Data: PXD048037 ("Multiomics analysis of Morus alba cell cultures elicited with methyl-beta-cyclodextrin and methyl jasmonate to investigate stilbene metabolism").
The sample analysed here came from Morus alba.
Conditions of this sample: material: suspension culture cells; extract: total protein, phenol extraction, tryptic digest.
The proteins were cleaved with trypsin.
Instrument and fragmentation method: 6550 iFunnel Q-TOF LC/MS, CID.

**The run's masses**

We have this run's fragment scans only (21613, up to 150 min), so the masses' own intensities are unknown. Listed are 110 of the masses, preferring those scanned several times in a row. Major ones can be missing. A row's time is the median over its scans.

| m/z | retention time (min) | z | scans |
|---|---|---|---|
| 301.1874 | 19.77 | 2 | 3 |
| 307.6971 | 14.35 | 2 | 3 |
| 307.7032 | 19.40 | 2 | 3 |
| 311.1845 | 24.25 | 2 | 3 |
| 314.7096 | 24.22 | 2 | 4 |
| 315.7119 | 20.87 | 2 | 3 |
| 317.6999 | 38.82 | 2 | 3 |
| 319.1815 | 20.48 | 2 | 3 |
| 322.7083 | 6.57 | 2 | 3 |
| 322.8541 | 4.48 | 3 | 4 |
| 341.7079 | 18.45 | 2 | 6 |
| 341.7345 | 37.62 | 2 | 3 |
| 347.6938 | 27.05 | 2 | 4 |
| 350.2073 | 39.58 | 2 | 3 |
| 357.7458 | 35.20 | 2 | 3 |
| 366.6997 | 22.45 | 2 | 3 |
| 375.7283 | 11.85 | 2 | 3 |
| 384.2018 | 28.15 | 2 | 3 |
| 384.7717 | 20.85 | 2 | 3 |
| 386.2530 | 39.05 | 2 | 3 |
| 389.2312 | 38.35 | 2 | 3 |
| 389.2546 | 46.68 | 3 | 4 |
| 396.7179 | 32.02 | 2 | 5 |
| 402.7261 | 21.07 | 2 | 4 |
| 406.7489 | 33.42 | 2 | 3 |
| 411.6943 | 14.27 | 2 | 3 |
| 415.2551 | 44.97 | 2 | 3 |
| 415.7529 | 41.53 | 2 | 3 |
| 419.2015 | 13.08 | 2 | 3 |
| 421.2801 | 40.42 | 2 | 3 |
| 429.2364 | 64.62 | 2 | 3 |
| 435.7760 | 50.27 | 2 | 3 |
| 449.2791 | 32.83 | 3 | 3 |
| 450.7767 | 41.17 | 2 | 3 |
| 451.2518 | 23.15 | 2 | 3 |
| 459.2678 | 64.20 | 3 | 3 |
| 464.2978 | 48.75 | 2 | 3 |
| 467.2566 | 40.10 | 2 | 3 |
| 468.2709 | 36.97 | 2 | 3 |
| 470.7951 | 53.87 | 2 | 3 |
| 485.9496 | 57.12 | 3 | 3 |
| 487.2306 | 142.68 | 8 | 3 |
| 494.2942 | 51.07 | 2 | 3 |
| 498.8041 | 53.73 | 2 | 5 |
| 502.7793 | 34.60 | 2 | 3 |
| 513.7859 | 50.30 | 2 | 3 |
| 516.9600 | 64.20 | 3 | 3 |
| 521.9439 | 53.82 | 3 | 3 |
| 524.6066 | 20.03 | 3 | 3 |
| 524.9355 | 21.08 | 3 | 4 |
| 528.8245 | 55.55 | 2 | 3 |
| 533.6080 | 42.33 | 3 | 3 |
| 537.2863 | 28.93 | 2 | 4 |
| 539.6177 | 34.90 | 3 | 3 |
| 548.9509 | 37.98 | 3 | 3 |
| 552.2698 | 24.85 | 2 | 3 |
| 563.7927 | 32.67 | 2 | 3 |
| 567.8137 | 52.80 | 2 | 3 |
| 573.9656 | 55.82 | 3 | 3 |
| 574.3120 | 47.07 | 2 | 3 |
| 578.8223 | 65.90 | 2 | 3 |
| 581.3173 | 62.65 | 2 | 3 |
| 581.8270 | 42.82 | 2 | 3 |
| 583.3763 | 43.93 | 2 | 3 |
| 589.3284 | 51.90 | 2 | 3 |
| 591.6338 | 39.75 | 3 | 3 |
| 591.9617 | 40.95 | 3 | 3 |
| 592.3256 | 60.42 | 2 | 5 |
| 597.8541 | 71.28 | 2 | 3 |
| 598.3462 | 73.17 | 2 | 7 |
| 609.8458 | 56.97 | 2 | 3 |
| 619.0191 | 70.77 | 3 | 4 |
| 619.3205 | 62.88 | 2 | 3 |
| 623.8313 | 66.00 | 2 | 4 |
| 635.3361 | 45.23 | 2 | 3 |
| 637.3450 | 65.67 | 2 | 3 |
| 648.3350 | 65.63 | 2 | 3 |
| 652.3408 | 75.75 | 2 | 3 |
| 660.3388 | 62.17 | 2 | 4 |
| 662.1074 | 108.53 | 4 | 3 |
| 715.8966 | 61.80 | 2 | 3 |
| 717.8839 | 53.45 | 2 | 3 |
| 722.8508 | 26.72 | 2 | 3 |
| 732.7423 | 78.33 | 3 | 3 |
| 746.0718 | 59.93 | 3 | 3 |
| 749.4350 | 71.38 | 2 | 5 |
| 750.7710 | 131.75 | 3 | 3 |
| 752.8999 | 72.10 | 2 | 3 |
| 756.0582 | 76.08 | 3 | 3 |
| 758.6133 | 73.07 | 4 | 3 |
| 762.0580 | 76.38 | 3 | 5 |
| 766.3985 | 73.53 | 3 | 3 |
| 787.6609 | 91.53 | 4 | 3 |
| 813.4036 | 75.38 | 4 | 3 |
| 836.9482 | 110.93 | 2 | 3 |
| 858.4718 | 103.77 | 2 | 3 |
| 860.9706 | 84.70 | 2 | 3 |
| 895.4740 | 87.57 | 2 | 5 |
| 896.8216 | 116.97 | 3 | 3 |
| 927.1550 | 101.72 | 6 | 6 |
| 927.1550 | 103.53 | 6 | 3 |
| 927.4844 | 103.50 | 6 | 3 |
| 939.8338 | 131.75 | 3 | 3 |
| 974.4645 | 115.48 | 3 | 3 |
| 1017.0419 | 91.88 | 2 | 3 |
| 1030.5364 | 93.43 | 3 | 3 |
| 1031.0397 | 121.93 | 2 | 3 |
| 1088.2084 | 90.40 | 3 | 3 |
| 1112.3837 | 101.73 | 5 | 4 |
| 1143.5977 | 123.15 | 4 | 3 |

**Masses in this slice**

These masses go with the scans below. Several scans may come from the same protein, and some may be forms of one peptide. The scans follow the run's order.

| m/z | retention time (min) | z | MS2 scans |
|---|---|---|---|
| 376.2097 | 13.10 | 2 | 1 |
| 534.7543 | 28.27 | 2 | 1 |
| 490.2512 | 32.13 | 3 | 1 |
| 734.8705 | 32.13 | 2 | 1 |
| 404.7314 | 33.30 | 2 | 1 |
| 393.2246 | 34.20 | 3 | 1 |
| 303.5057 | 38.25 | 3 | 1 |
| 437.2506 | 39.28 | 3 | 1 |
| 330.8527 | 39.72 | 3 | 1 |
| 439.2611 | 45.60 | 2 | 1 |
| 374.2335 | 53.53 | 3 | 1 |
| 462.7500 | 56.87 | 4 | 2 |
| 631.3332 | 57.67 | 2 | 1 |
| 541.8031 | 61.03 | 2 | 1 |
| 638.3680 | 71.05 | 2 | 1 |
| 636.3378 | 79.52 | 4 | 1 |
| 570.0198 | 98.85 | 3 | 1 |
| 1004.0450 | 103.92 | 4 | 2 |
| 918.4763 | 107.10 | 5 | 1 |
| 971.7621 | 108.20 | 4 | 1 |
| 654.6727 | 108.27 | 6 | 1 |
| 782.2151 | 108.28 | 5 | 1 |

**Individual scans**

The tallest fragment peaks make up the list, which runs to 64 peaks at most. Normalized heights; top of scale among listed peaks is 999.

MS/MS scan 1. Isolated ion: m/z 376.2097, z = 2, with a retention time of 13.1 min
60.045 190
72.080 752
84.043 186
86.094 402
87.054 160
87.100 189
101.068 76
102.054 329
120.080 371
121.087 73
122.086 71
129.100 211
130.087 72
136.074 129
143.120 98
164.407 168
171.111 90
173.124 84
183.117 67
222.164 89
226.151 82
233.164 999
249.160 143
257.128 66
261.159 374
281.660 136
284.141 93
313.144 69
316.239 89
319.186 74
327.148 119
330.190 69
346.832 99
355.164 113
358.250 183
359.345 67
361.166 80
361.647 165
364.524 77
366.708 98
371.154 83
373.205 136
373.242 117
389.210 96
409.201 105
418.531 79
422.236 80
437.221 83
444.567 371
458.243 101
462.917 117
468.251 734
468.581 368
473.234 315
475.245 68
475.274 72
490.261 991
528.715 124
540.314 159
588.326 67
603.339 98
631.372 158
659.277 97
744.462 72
Proposed sequence: FLTANGK selected as M+1 0.80 / none of these 0.20
From: MYB transcription factor (L484_005057, W9QMD6, Morus notabilis), if the peptide is right
Explained peaks: immonium L/I 86.094, immonium N 87.054, immonium F 120.080, y1-NH3 130.087, a2 233.164, b2 261.159, precursor-H2O^2 366.708, y4 389.210, y5-NH3 473.234, y5 490.261, y6 603.339

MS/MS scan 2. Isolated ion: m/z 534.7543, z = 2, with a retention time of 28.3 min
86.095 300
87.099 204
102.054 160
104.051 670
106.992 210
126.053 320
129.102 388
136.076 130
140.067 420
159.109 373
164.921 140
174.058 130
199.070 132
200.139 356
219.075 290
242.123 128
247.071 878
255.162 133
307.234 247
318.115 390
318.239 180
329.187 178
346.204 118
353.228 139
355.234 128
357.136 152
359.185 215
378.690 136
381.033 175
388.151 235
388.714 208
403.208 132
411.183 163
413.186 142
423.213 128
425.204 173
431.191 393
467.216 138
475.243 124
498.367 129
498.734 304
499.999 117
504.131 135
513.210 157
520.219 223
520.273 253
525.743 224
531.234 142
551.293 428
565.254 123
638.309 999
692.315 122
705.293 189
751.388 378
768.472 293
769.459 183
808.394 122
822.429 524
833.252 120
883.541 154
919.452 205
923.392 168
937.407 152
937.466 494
Proposed sequence: MDALYEQAK 0.99
From: VWFA domain-containing protein (L484_023908, W9R5A0, Morus notabilis)
Explained peaks: immonium L/I 86.095, immonium E 102.054, immonium M 104.051, y1-H2O 129.102, immonium Y 136.076, y2-H2O 200.139, a2 219.075, b2 247.071, b3 318.115, y3-NH3 329.187, y3 346.204, y7-NH3^2 403.208, b4-H2O 413.186, b4 431.191, y4 475.243, precursor-H2O^2 525.743, y5 638.309, b6-H2O 705.293, y6 751.388, y7 822.429, y8-H2O 919.452, y8 937.466

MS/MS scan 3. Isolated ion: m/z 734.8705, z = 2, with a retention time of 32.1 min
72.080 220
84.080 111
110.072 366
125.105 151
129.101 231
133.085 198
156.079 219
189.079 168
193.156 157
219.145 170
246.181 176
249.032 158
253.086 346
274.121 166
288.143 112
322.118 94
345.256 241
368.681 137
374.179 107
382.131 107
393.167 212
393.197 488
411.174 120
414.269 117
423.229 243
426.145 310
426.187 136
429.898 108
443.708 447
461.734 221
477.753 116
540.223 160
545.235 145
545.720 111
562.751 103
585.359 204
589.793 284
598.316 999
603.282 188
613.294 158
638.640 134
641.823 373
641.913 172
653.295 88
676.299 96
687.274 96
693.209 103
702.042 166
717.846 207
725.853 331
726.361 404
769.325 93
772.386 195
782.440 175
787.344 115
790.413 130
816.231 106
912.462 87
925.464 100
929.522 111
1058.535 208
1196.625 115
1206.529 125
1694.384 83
Proposed sequence: WSHEFVNHSVVK 0.99
From: glutathione transferase (L484_023664, W9RGX0, Morus notabilis)
Explained peaks: immonium V 72.080, immonium K-NH3 84.080, immonium H 110.072, y1-H2O 129.101, y2 246.181, b2 274.121, y3 345.256, b3-H2O 393.167, b3 411.174, y4-H2O 414.269, b4 540.223, b9^2 562.751, y10-NH3^2 589.793, y10^2 598.316, b10-H2O^2 603.282, y11^2 641.823, b11-NH3^2 653.295, precursor-H2O^2 725.853, precursor-NH3^2 726.361, y7 782.440, y8 929.522, b10-NH3 1206.529

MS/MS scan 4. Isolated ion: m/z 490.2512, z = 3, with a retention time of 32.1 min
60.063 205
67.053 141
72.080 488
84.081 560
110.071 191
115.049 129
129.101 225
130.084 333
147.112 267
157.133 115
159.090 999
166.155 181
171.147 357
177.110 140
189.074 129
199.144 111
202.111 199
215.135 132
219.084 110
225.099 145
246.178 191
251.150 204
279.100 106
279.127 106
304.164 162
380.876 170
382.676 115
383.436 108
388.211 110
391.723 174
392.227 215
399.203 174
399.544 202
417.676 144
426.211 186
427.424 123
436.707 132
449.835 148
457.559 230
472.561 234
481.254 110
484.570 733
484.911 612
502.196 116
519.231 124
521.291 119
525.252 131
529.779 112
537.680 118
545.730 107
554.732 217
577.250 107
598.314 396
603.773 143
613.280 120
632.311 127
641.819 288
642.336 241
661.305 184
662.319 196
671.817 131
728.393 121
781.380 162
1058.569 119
The same neutral mass as scan 3, at another charge and at about the same time. Shared peaks include that scan's y2, y10^2 and y11^2.
Proposed sequence: WSHEFVNHSVVK 0.99
From: glutathione transferase (L484_023664, W9RGX0, Morus notabilis)
Explained peaks: immonium V 72.080, immonium K-NH3 84.081, immonium H 110.071, y1-H2O 129.101, y1-NH3 130.084, y1 147.112, immonium W 159.090, y2 246.178, y7^2 391.723, precursor-NH3^3 484.570, b8^2 519.231, y9^2 529.779, y10^2 598.314, b10-NH3^2 603.773, y11^2 641.819, y9 1058.569

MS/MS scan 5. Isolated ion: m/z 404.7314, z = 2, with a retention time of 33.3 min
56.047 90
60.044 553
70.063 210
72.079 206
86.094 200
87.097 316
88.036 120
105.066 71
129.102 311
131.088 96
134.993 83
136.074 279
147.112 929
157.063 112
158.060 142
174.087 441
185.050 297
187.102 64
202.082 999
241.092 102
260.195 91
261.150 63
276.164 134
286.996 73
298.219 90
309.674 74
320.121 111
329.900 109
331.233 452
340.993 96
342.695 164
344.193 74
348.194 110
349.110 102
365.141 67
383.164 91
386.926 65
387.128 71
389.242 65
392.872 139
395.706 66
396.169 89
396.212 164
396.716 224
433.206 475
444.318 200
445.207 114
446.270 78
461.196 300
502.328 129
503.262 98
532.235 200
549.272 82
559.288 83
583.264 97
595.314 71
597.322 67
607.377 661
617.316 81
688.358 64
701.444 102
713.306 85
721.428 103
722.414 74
Proposed sequence: SNYLAIK 0.99
From: Expansin-like A1 (L484_014354, W9RTP1, Morus notabilis)
Explained peaks: a1 60.044, immonium L/I 86.094, y1-H2O 129.102, immonium Y 136.074, y1 147.112, a2 174.087, b2 202.082, y2 260.195, y3 331.233, int(YLA) 348.194, b3 365.141, precursor-NH3^2 396.212, y4 444.318, b4-NH3 461.196, b5-NH3 532.235, b5 549.272, y5 607.377, y6 721.428

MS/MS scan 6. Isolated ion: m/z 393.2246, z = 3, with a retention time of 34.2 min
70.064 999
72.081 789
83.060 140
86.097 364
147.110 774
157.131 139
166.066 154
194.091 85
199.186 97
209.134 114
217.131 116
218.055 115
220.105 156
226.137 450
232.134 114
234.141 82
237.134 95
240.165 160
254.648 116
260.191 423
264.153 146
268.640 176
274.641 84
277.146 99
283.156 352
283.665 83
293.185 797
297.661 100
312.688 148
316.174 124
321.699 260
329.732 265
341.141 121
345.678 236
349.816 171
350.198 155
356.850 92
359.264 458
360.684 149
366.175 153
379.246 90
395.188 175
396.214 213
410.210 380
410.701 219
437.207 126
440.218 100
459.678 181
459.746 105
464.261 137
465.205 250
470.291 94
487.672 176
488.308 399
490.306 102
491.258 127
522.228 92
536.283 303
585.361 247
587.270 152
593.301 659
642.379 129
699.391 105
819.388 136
Proposed sequence: VHELGGPEVLK 0.99
From: Probable quinone oxidoreductase (L484_001761, W9RR87, Morus notabilis)
Explained peaks: immonium P 70.064, immonium V 72.081, immonium L/I 86.097, y1 147.110, b2 237.134, y5^2 293.185, y6-H2O^2 312.688, y6^2 321.699, b7^2 345.678, y7^2 350.198, y3 359.264, b3 366.175, b8^2 410.210, b9^2 459.746, y4-H2O 470.291, y4 488.308, b5 536.283, y5 585.361, b6 593.301, y6 642.379, y7 699.391, b8 819.388

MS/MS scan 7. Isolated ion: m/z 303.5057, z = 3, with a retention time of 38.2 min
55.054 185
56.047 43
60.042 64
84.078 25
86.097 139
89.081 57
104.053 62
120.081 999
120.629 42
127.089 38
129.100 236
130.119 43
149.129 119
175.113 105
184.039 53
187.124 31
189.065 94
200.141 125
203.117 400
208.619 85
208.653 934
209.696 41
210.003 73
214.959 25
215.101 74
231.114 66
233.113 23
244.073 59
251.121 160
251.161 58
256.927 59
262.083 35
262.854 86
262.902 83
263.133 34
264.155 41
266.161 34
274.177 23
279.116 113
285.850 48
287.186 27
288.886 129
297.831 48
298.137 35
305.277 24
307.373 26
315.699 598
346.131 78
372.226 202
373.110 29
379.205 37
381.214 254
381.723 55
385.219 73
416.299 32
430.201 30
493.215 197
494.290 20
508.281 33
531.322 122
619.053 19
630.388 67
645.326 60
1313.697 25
Proposed sequence: FMVDLKR 0.85 / none of these 0.15
From: Malic enzyme (L484_023897, W9RFX4, Morus notabilis)
Explained peaks: immonium L/I 86.097, immonium M 104.053, immonium F 120.081, y3-NH3^2 200.141, y3^2 208.653, int(VD) 215.101, int(MV) 231.114, a2 251.121, y4^2 266.161, b2 279.116, precursor-NH3^3 297.831, y5^2 315.699, y6^2 381.214, y3 416.299, b4 493.215, y4 531.322, y5 630.388

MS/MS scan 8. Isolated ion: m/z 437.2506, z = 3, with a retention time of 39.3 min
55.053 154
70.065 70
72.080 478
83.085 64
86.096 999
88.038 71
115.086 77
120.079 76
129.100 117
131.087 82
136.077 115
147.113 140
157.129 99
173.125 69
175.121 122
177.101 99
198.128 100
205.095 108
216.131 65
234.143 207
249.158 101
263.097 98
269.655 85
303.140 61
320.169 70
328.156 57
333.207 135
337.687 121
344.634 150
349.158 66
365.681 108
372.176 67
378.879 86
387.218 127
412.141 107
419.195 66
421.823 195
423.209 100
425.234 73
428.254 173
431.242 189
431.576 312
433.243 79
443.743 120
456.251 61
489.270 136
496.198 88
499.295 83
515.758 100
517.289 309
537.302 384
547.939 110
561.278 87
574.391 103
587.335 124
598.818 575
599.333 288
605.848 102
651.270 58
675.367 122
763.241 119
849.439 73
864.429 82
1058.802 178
Proposed sequence: LYRPGSVGFVSK 0.90
From: ATP citrate synthase (L484_009247, W9S3Z1, Morus notabilis)
Explained peaks: immonium P 70.065, immonium V 72.080, immonium L/I 86.096, immonium F 120.079, immonium Y 136.077, y1 147.113, int(GF-CO) 177.101, int(GF) 205.095, y2-H2O 216.131, y2 234.143, a2 249.158, int(YR) 320.169, y3 333.207, b6^2 337.687, b7^2 387.218, precursor-H2O^3 431.242, precursor-NH3^3 431.576, b9^2 489.270, y10^2 517.289, y5 537.302, b5 587.335, y11^2 598.818

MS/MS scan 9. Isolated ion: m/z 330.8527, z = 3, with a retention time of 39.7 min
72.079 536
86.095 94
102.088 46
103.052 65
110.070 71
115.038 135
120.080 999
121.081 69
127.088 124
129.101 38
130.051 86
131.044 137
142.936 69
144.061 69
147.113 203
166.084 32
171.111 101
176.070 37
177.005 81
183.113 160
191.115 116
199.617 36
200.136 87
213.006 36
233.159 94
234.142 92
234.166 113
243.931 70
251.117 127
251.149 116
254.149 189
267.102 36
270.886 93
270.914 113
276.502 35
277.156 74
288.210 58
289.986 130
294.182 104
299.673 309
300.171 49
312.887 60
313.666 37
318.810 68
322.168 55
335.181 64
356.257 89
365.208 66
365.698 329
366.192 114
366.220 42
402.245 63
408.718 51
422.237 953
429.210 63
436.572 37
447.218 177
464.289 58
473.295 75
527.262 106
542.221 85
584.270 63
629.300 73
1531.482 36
Proposed sequence: FLHEVAFK 0.99
From: Uncharacterized protein (L484_019511, W9RBP9, Morus notabilis)
Explained peaks: immonium V 72.079, immonium L/I 86.095, immonium H 110.070, immonium F 120.080, y1 147.113, int(VA) 171.111, y3^2 183.113, int(LH) 251.149, y2-NH3 277.156, y2 294.182, b5^2 313.666, y6^2 365.698, y7^2 422.237, y4 464.289, b4 527.262

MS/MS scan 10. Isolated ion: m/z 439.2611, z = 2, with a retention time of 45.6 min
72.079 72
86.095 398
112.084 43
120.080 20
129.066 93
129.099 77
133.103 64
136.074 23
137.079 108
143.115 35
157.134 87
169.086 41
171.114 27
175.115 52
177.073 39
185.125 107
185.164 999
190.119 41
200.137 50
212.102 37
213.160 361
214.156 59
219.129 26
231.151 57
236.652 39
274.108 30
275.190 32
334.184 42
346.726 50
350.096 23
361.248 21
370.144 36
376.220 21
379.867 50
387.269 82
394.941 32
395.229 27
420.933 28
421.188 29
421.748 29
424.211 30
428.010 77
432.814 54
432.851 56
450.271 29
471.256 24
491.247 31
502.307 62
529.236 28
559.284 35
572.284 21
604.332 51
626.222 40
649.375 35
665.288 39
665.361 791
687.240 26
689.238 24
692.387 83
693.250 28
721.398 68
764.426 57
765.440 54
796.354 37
Proposed sequence: LVYDIVR 0.98
From: alanine--glyoxylate transaminase (L484_020105, W9RBE3, Morus notabilis)
Explained peaks: immonium V 72.079, immonium L/I 86.095, immonium Y 136.074, y1 175.115, a2 185.164, b2 213.160, b3 376.220, y3 387.269, b4 491.247, b5 604.332, y5 665.361, y6 764.426

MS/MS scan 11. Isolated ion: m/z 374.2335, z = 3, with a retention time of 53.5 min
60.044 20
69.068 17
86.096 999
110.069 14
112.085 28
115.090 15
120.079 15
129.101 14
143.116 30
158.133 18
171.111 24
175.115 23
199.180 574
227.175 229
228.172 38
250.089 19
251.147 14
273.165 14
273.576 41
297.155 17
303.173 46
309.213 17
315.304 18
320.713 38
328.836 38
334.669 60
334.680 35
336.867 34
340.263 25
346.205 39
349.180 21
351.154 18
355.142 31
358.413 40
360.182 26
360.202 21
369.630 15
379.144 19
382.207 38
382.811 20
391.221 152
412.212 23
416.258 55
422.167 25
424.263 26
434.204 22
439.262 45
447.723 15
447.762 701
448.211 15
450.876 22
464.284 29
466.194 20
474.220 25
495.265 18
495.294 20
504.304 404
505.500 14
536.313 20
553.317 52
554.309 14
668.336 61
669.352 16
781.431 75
Proposed sequence: LILLGRNHGK 0.65 / none of these 0.35
From: dolichyl-phosphate beta-glucosyltransferase (L484_010749, W9S733, Morus notabilis), if the peptide is right
Explained peaks: immonium L/I 86.096, immonium H 110.069, immonium R-NH3 112.085, y1-H2O 129.101, int(LG-CO) 143.116, int(LG) 171.111, a2 199.180, b2 227.175, y6^2 334.680, y7^2 391.221, y8^2 447.762, y9^2 504.304, y7 781.431

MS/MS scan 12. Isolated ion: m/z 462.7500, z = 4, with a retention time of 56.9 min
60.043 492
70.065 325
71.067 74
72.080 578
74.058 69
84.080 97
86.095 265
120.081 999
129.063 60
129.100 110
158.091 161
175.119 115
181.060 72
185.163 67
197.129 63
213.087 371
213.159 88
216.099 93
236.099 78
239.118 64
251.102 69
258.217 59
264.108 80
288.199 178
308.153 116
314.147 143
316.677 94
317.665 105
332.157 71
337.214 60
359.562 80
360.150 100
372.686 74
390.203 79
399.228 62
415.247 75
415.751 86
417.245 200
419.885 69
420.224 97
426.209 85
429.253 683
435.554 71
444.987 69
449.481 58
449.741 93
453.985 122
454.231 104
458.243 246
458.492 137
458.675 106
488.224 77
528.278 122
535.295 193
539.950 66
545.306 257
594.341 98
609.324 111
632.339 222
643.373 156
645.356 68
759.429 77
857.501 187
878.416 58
Proposed sequence: VLHHTIGVPDFSQELR 0.99
From: pyruvate decarboxylase (L484_012030, W9QRW2, Morus notabilis)
Explained peaks: immonium S 60.043, immonium P 70.065, immonium V 72.080, immonium L/I 86.095, immonium F 120.081, y1-NH3 158.091, y1 175.119, a2 185.163, int(VP) 197.129, int(PD) 213.087, b2 213.159, int(SQ) 216.099, y2 288.199, y5^2 316.677, y6^2 390.203, y3 417.245, b8^2 429.253, precursor-H2O^4 458.243, precursor-NH3^4 458.492, y4-NH3 528.278, b10^2 535.295, y4 545.306, y5 632.339, b8 857.501

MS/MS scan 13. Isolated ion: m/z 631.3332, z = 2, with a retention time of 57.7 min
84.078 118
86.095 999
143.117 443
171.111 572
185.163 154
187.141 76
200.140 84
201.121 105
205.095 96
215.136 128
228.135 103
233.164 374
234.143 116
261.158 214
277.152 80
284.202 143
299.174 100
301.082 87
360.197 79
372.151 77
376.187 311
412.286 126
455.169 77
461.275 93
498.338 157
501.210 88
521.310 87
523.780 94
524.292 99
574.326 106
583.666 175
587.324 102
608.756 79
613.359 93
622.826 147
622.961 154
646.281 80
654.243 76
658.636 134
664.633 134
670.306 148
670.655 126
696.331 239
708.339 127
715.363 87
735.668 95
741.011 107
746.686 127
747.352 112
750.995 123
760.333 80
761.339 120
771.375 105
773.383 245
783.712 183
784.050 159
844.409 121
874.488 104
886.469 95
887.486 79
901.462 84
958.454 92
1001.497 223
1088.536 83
Proposed sequence: IFDLGENLGQR 0.99
From: RNA helicase (L484_022621, W9RX56, Morus notabilis)
Explained peaks: immonium L/I 86.095, a2 233.164, b2 261.158, y3 360.197, b3 376.187, y5 587.324, y7 773.383, y8 886.469, y9 1001.497

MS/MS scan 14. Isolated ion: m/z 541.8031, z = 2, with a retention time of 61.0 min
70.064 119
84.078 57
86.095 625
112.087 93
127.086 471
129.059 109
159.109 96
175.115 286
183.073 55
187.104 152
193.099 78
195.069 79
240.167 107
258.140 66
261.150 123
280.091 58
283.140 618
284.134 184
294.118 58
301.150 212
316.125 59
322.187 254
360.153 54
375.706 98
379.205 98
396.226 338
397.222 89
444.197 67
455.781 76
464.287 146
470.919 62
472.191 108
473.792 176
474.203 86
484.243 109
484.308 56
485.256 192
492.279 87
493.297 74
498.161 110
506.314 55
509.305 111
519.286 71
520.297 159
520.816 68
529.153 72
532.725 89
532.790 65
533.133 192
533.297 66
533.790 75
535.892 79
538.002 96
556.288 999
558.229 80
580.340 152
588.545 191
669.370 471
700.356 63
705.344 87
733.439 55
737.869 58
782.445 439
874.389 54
Proposed sequence: EK[Carbamyl]LIAYFR 0.50 / [Carbamyl]-EKLIAYFR 0.35
The peaks do not settle the modification site.
From: a variant or close relative of glutathione transferase (L484_023664, W9RGX0, Morus notabilis)
Explained peaks (best match): immonium L/I 86.095, immonium R-NH3 112.087, b2-H2O 283.140, b2 301.150, y2 322.187, b3-H2O 396.226, b4-H2O 509.305, y4 556.288, b5-H2O 580.340, y5 669.370

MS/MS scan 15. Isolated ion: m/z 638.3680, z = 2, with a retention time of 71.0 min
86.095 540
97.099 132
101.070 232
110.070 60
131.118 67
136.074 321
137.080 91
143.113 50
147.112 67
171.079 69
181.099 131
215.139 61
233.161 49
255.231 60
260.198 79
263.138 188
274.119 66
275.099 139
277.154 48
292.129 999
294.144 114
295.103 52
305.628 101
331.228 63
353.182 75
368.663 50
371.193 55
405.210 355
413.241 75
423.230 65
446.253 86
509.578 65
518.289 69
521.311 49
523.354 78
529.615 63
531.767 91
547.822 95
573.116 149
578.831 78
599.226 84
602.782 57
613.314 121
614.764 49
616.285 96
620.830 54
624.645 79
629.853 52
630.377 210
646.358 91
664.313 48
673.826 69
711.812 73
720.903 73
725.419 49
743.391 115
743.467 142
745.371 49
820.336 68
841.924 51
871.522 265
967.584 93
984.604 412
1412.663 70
Proposed sequence: YQIQIAIDALK 0.99
From: VWFA domain-containing protein (L484_023908, W9R5A0, Morus notabilis)
Explained peaks: immonium L/I 86.095, immonium Q 101.070, immonium Y 136.074, y1 147.112, y2 260.198, b2-H2O 274.119, b2-NH3 275.099, b2 292.129, y3 331.228, int(AIDA) 371.193, b3 405.210, int(IAID) 413.241, y4 446.253, y10-H2O^2 547.822, precursor-NH3^2 629.853, y6 630.377, b5 646.358, y7 743.467, y8 871.522, y9-NH3 967.584, y9 984.604

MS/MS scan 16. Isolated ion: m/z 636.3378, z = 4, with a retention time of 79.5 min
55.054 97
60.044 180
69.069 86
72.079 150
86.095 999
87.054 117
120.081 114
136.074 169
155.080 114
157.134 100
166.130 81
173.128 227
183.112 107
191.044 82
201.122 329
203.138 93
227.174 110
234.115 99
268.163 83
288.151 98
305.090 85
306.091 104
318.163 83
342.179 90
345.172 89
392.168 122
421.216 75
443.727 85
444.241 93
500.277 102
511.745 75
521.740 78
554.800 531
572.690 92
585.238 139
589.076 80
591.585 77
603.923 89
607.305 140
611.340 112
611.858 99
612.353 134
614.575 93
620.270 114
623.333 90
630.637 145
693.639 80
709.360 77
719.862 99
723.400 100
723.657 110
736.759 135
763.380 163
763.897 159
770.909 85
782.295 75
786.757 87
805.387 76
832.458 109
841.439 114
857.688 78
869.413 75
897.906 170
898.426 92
Proposed sequence: ESKPVYISISCNLPGIPHPTFSR 0.40 / none of these 0.60
From: pyruvate decarboxylase (L484_012030, W9QRW2, Morus notabilis), if the peptide is right
Explained peaks: immonium S 60.044, immonium V 72.079, immonium L/I 86.095, immonium N 87.054, immonium F 120.081, immonium Y 136.074, int(LPG) 268.163, int(SCN) 305.090, b3 345.172, y7^2 421.216, b9-H2O^2 500.277, y10^2 554.800, y11^2 611.340, b13-NH3^2 709.360, y13^2 719.862, y14^2 763.380, y7 841.439

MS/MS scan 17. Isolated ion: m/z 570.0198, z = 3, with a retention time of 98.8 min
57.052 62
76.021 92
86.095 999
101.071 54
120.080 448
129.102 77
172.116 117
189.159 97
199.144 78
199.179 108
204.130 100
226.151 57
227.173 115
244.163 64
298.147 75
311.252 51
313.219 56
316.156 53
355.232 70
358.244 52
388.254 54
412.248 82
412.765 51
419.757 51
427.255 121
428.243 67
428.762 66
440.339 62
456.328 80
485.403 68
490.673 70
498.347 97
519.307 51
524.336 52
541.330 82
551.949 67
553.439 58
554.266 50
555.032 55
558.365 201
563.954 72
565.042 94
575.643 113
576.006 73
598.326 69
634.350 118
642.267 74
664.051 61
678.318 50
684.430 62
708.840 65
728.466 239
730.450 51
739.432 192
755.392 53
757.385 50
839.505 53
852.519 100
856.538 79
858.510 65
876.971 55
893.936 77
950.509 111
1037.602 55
Proposed sequence: ILGLGDLGIQGIGIAIGK 0.90
From: Malic enzyme (L484_023897, W9RFX4, Morus notabilis)
Explained peaks: immonium L/I 86.095, immonium Q 101.071, y1-H2O 129.102, a2 199.179, y2 204.130, b2 227.173, int(IGIA) 355.232, y4 388.254, y9^2 428.762, y6-NH3 541.330, y6 558.365, y8 728.466, b8 739.432, y9-NH3 839.505, b9 852.519, y9 856.538, b11 1037.602

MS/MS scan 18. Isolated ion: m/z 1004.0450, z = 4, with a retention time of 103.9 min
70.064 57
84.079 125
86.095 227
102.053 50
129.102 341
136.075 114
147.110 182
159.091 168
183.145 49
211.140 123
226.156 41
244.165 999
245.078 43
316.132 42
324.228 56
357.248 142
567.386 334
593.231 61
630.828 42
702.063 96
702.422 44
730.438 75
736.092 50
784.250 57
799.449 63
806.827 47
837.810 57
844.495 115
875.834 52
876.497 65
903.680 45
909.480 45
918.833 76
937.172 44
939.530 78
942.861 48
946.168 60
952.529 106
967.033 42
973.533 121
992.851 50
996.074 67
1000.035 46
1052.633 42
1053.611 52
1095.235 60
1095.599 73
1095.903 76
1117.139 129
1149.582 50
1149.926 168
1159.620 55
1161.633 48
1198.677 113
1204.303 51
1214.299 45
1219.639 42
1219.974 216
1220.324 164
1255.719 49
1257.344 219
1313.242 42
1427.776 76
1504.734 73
Proposed sequence: KVPVLVHHDKPLAESQVILEYIDETWENYPILPK 0.90
From: glutathione transferase (L484_023664, W9RGX0, Morus notabilis)
Explained peaks: immonium P 70.064, immonium K-NH3 84.079, immonium L/I 86.095, immonium E 102.053, y1-H2O 129.102, immonium Y 136.075, y1 147.110, immonium W 159.091, y2-H2O 226.156, y2 244.165, int(DE) 245.078, int(PIL) 324.228, y3 357.248, y5 567.386, int(WENY) 593.231, y10^2 630.828, y6 730.438, b21^3 799.449, y7 844.495, b17^2 939.530, y8 973.533, b18^2 996.074, b19^2 1052.633, b28^3 1095.235, b20^2 1117.139, b29^3 1149.582, b29^3 13C 1149.926, y9 1159.620, b21^2 1198.677, b31^3 1219.639, b32^3 1257.344, b25^2 1427.776, y12 1504.734

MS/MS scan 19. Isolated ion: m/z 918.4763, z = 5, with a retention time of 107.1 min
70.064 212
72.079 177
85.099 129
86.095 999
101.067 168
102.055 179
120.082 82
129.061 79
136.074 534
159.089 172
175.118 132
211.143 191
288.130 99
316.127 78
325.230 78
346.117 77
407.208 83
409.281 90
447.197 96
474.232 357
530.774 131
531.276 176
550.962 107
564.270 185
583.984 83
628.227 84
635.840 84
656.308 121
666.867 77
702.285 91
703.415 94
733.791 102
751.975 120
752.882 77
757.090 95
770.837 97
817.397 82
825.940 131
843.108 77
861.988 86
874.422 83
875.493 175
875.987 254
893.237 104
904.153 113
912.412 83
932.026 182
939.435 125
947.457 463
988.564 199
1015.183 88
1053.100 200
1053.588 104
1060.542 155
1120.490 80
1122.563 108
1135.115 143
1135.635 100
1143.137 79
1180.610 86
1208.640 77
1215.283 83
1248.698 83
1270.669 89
Proposed sequence: VPVLVHHDKPLAESQVILEYIDETWENYPILPK[Carbamyl]DPYER 0.40 / none of these 0.60
From: glutathione transferase (L484_023664, W9RGX0, Morus notabilis), if the peptide is right
Explained peaks: immonium P 70.064, immonium V 72.079, immonium L/I 86.095, immonium E 102.055, immonium Y 136.074, immonium W 159.089, y1 175.118, int(PL) 211.143, int(WE) 316.127, b4 409.281, y7^2 474.232, y8^2 530.774, b15^3 550.962, y4 564.270, b16^3 583.984, y10^2 635.840, b15^2 825.940, b16^2 875.493, b16^2 13C 875.987, b17^2 932.026, y7 947.457, b18^2 988.564, b19^2 1053.100, y8 1060.542, b22^2 1248.698, y10 1270.669

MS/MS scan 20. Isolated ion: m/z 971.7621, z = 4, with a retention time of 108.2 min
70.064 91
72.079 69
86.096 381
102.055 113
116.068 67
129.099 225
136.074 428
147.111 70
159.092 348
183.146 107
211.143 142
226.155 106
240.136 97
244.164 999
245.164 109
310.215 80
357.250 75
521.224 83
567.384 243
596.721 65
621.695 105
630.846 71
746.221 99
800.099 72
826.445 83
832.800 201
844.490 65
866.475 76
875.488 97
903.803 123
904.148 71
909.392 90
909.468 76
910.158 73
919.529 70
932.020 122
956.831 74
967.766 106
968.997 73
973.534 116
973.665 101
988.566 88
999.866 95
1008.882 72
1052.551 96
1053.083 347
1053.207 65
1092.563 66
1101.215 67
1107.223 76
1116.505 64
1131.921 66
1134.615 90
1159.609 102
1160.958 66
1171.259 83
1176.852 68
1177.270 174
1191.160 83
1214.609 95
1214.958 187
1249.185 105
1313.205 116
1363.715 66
Proposed sequence: VPVLVHHNKPLAESQVILEYIDETWENYPILPK 0.90
From: a variant or close relative of glutathione transferase (L484_023664, W9RGX0, Morus notabilis)
Explained peaks: immonium P 70.064, immonium V 72.079, immonium L/I 86.096, immonium E 102.055, immonium Y 136.074, y1 147.111, immonium W 159.092, y2-H2O 226.155, y2 244.164, y3 357.250, int(EYID) 521.224, y5 567.384, y7 844.490, b16-NH3^2 866.475, y8 973.534, y9 1159.609

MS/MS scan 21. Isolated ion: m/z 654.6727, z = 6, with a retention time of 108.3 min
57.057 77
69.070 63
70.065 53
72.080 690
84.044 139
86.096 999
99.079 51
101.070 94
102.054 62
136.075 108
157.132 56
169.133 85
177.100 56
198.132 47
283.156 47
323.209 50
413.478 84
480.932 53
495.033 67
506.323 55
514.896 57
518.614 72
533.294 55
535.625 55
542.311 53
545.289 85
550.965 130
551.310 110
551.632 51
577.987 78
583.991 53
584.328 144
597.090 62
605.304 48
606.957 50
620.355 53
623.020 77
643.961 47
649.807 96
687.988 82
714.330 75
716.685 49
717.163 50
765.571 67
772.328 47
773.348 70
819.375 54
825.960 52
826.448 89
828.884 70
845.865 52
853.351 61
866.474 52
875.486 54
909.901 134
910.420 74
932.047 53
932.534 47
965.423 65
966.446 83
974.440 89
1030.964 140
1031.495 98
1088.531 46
Proposed sequence: no peptide assigned

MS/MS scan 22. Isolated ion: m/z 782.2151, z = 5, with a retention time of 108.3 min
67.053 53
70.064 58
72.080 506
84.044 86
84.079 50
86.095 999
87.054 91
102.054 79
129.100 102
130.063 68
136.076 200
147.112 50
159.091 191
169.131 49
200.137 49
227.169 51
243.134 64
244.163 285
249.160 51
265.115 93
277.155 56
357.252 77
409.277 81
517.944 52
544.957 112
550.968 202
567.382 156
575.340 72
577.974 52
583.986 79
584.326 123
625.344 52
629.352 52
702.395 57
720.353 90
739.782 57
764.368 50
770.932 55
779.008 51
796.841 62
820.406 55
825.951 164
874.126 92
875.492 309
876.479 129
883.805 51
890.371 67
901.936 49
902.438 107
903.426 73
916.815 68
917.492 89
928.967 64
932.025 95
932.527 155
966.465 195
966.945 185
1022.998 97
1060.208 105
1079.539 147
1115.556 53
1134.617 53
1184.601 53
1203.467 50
Proposed sequence: VPVLVHHDKPLAESQVILEYIDETWENYPILPK plus a sodium ion in place of a proton (+21.982 Da), site not determined 0.40 / none of these 0.60
From: glutathione transferase (L484_023664, W9RGX0, Morus notabilis), if the peptide is right
Explained peaks: immonium P 70.064, immonium V 72.080, immonium E-H2O 84.044, immonium K-NH3 84.079, immonium L/I 86.095, immonium N 87.054, immonium E 102.054, y1-H2O 129.100, immonium Y 136.076, y1 147.112, immonium W 159.091, a2 169.131, int(LE) 243.134, y2 244.163, int(YI-CO) 249.160, int(YI) 277.155, y3 357.252, b4 409.277, b15^3 550.968, y5 567.382, b16^3 583.986, b16^3 13C 584.326, b19^3 702.395, y13^2 820.406, b15^2 825.951, b16^2 875.492, y14^2 901.936, b17^2 932.025, b17^2 13C 932.527, y15^2 966.465, y16^2 1022.998, y17^2 1079.539, b20^2 1134.617, y19-NH3^2 1184.601

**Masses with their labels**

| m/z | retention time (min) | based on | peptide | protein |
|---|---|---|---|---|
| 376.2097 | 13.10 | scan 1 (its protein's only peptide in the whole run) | FLTANGK selected as M+1 (uncertain) | MYB transcription factor (W9QMD6), if the peptide is right (rests on one peptide) |
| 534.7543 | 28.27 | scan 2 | MDALYEQAK | VWFA domain-containing protein (W9R5A0) |
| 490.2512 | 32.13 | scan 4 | WSHEFVNHSVVK | glutathione transferase (W9RGX0) |
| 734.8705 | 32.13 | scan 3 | WSHEFVNHSVVK | glutathione transferase (W9RGX0) |
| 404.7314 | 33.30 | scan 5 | SNYLAIK | Expansin-like A1 (W9RTP1) |
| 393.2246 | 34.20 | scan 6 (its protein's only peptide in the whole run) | VHELGGPEVLK | Probable quinone oxidoreductase (W9RR87) (rests on one peptide) |
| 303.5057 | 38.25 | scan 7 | FMVDLKR | Malic enzyme (W9RFX4) |
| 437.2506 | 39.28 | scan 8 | LYRPGSVGFVSK | ATP citrate synthase (W9S3Z1) |
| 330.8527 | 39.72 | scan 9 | FLHEVAFK | Uncharacterized protein (W9RBP9) |
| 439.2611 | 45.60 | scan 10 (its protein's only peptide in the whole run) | LVYDIVR | alanine--glyoxylate transaminase (W9RBE3) (rests on one peptide) |
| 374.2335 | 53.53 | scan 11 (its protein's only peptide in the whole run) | LILLGRNHGK (uncertain) | dolichyl-phosphate beta-glucosyltransferase (W9S733), if the peptide is right (rests on one peptide) |
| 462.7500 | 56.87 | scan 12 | VLHHTIGVPDFSQELR | pyruvate decarboxylase (W9QRW2) |
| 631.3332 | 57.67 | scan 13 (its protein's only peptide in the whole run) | IFDLGENLGQR | RNA helicase (W9RX56) (rests on one peptide) |
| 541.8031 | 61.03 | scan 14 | EK[Carbamyl]LIAYFR (site uncertain) | a variant or close relative of glutathione transferase (W9RGX0) |
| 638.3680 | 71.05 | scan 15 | YQIQIAIDALK | VWFA domain-containing protein (W9R5A0) |
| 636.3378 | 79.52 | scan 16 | ESKPVYISISCNLPGIPHPTFSR (only a guess) | pyruvate decarboxylase (W9QRW2), if the peptide is right |
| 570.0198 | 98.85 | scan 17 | ILGLGDLGIQGIGIAIGK | Malic enzyme (W9RFX4) |
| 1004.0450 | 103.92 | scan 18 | KVPVLVHHDKPLAESQVILEYIDETWENYPILPK | glutathione transferase (W9RGX0) |
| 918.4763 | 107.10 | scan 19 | VPVLVHHDKPLAESQVILEYIDETWENYPILPK[Carbamyl]DPYER (only a guess) | glutathione transferase (W9RGX0), if the peptide is right |
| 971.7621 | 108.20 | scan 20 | VPVLVHHNKPLAESQVILEYIDETWENYPILPK | a variant or close relative of glutathione transferase (W9RGX0) |
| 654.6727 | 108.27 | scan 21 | unlabelled | - |
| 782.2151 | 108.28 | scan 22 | VPVLVHHDKPLAESQVILEYIDETWENYPILPK + a sodium ion in place of a proton (+21.982 Da) (site open) (only a guess) | glutathione transferase (W9RGX0), if the peptide is right |

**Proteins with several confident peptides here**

- Scans 2 and 15: 2 peptides of VWFA domain-containing protein (L484_023908, W9R5A0, Morus notabilis). These scans cover residues 457-465 and 501-511 of its 524 residues.
- Scans 3, 4, 14, 18 and 20: 4 peptides of glutathione transferase (L484_023664, W9RGX0, Morus notabilis) or of its close relatives. Scans 19 and 22 may belong here too.
- Scans 7 and 17: 2 peptides of Malic enzyme (L484_023897, W9RFX4, Morus notabilis). These scans cover residues 124-130 and 232-249 of its 658 residues.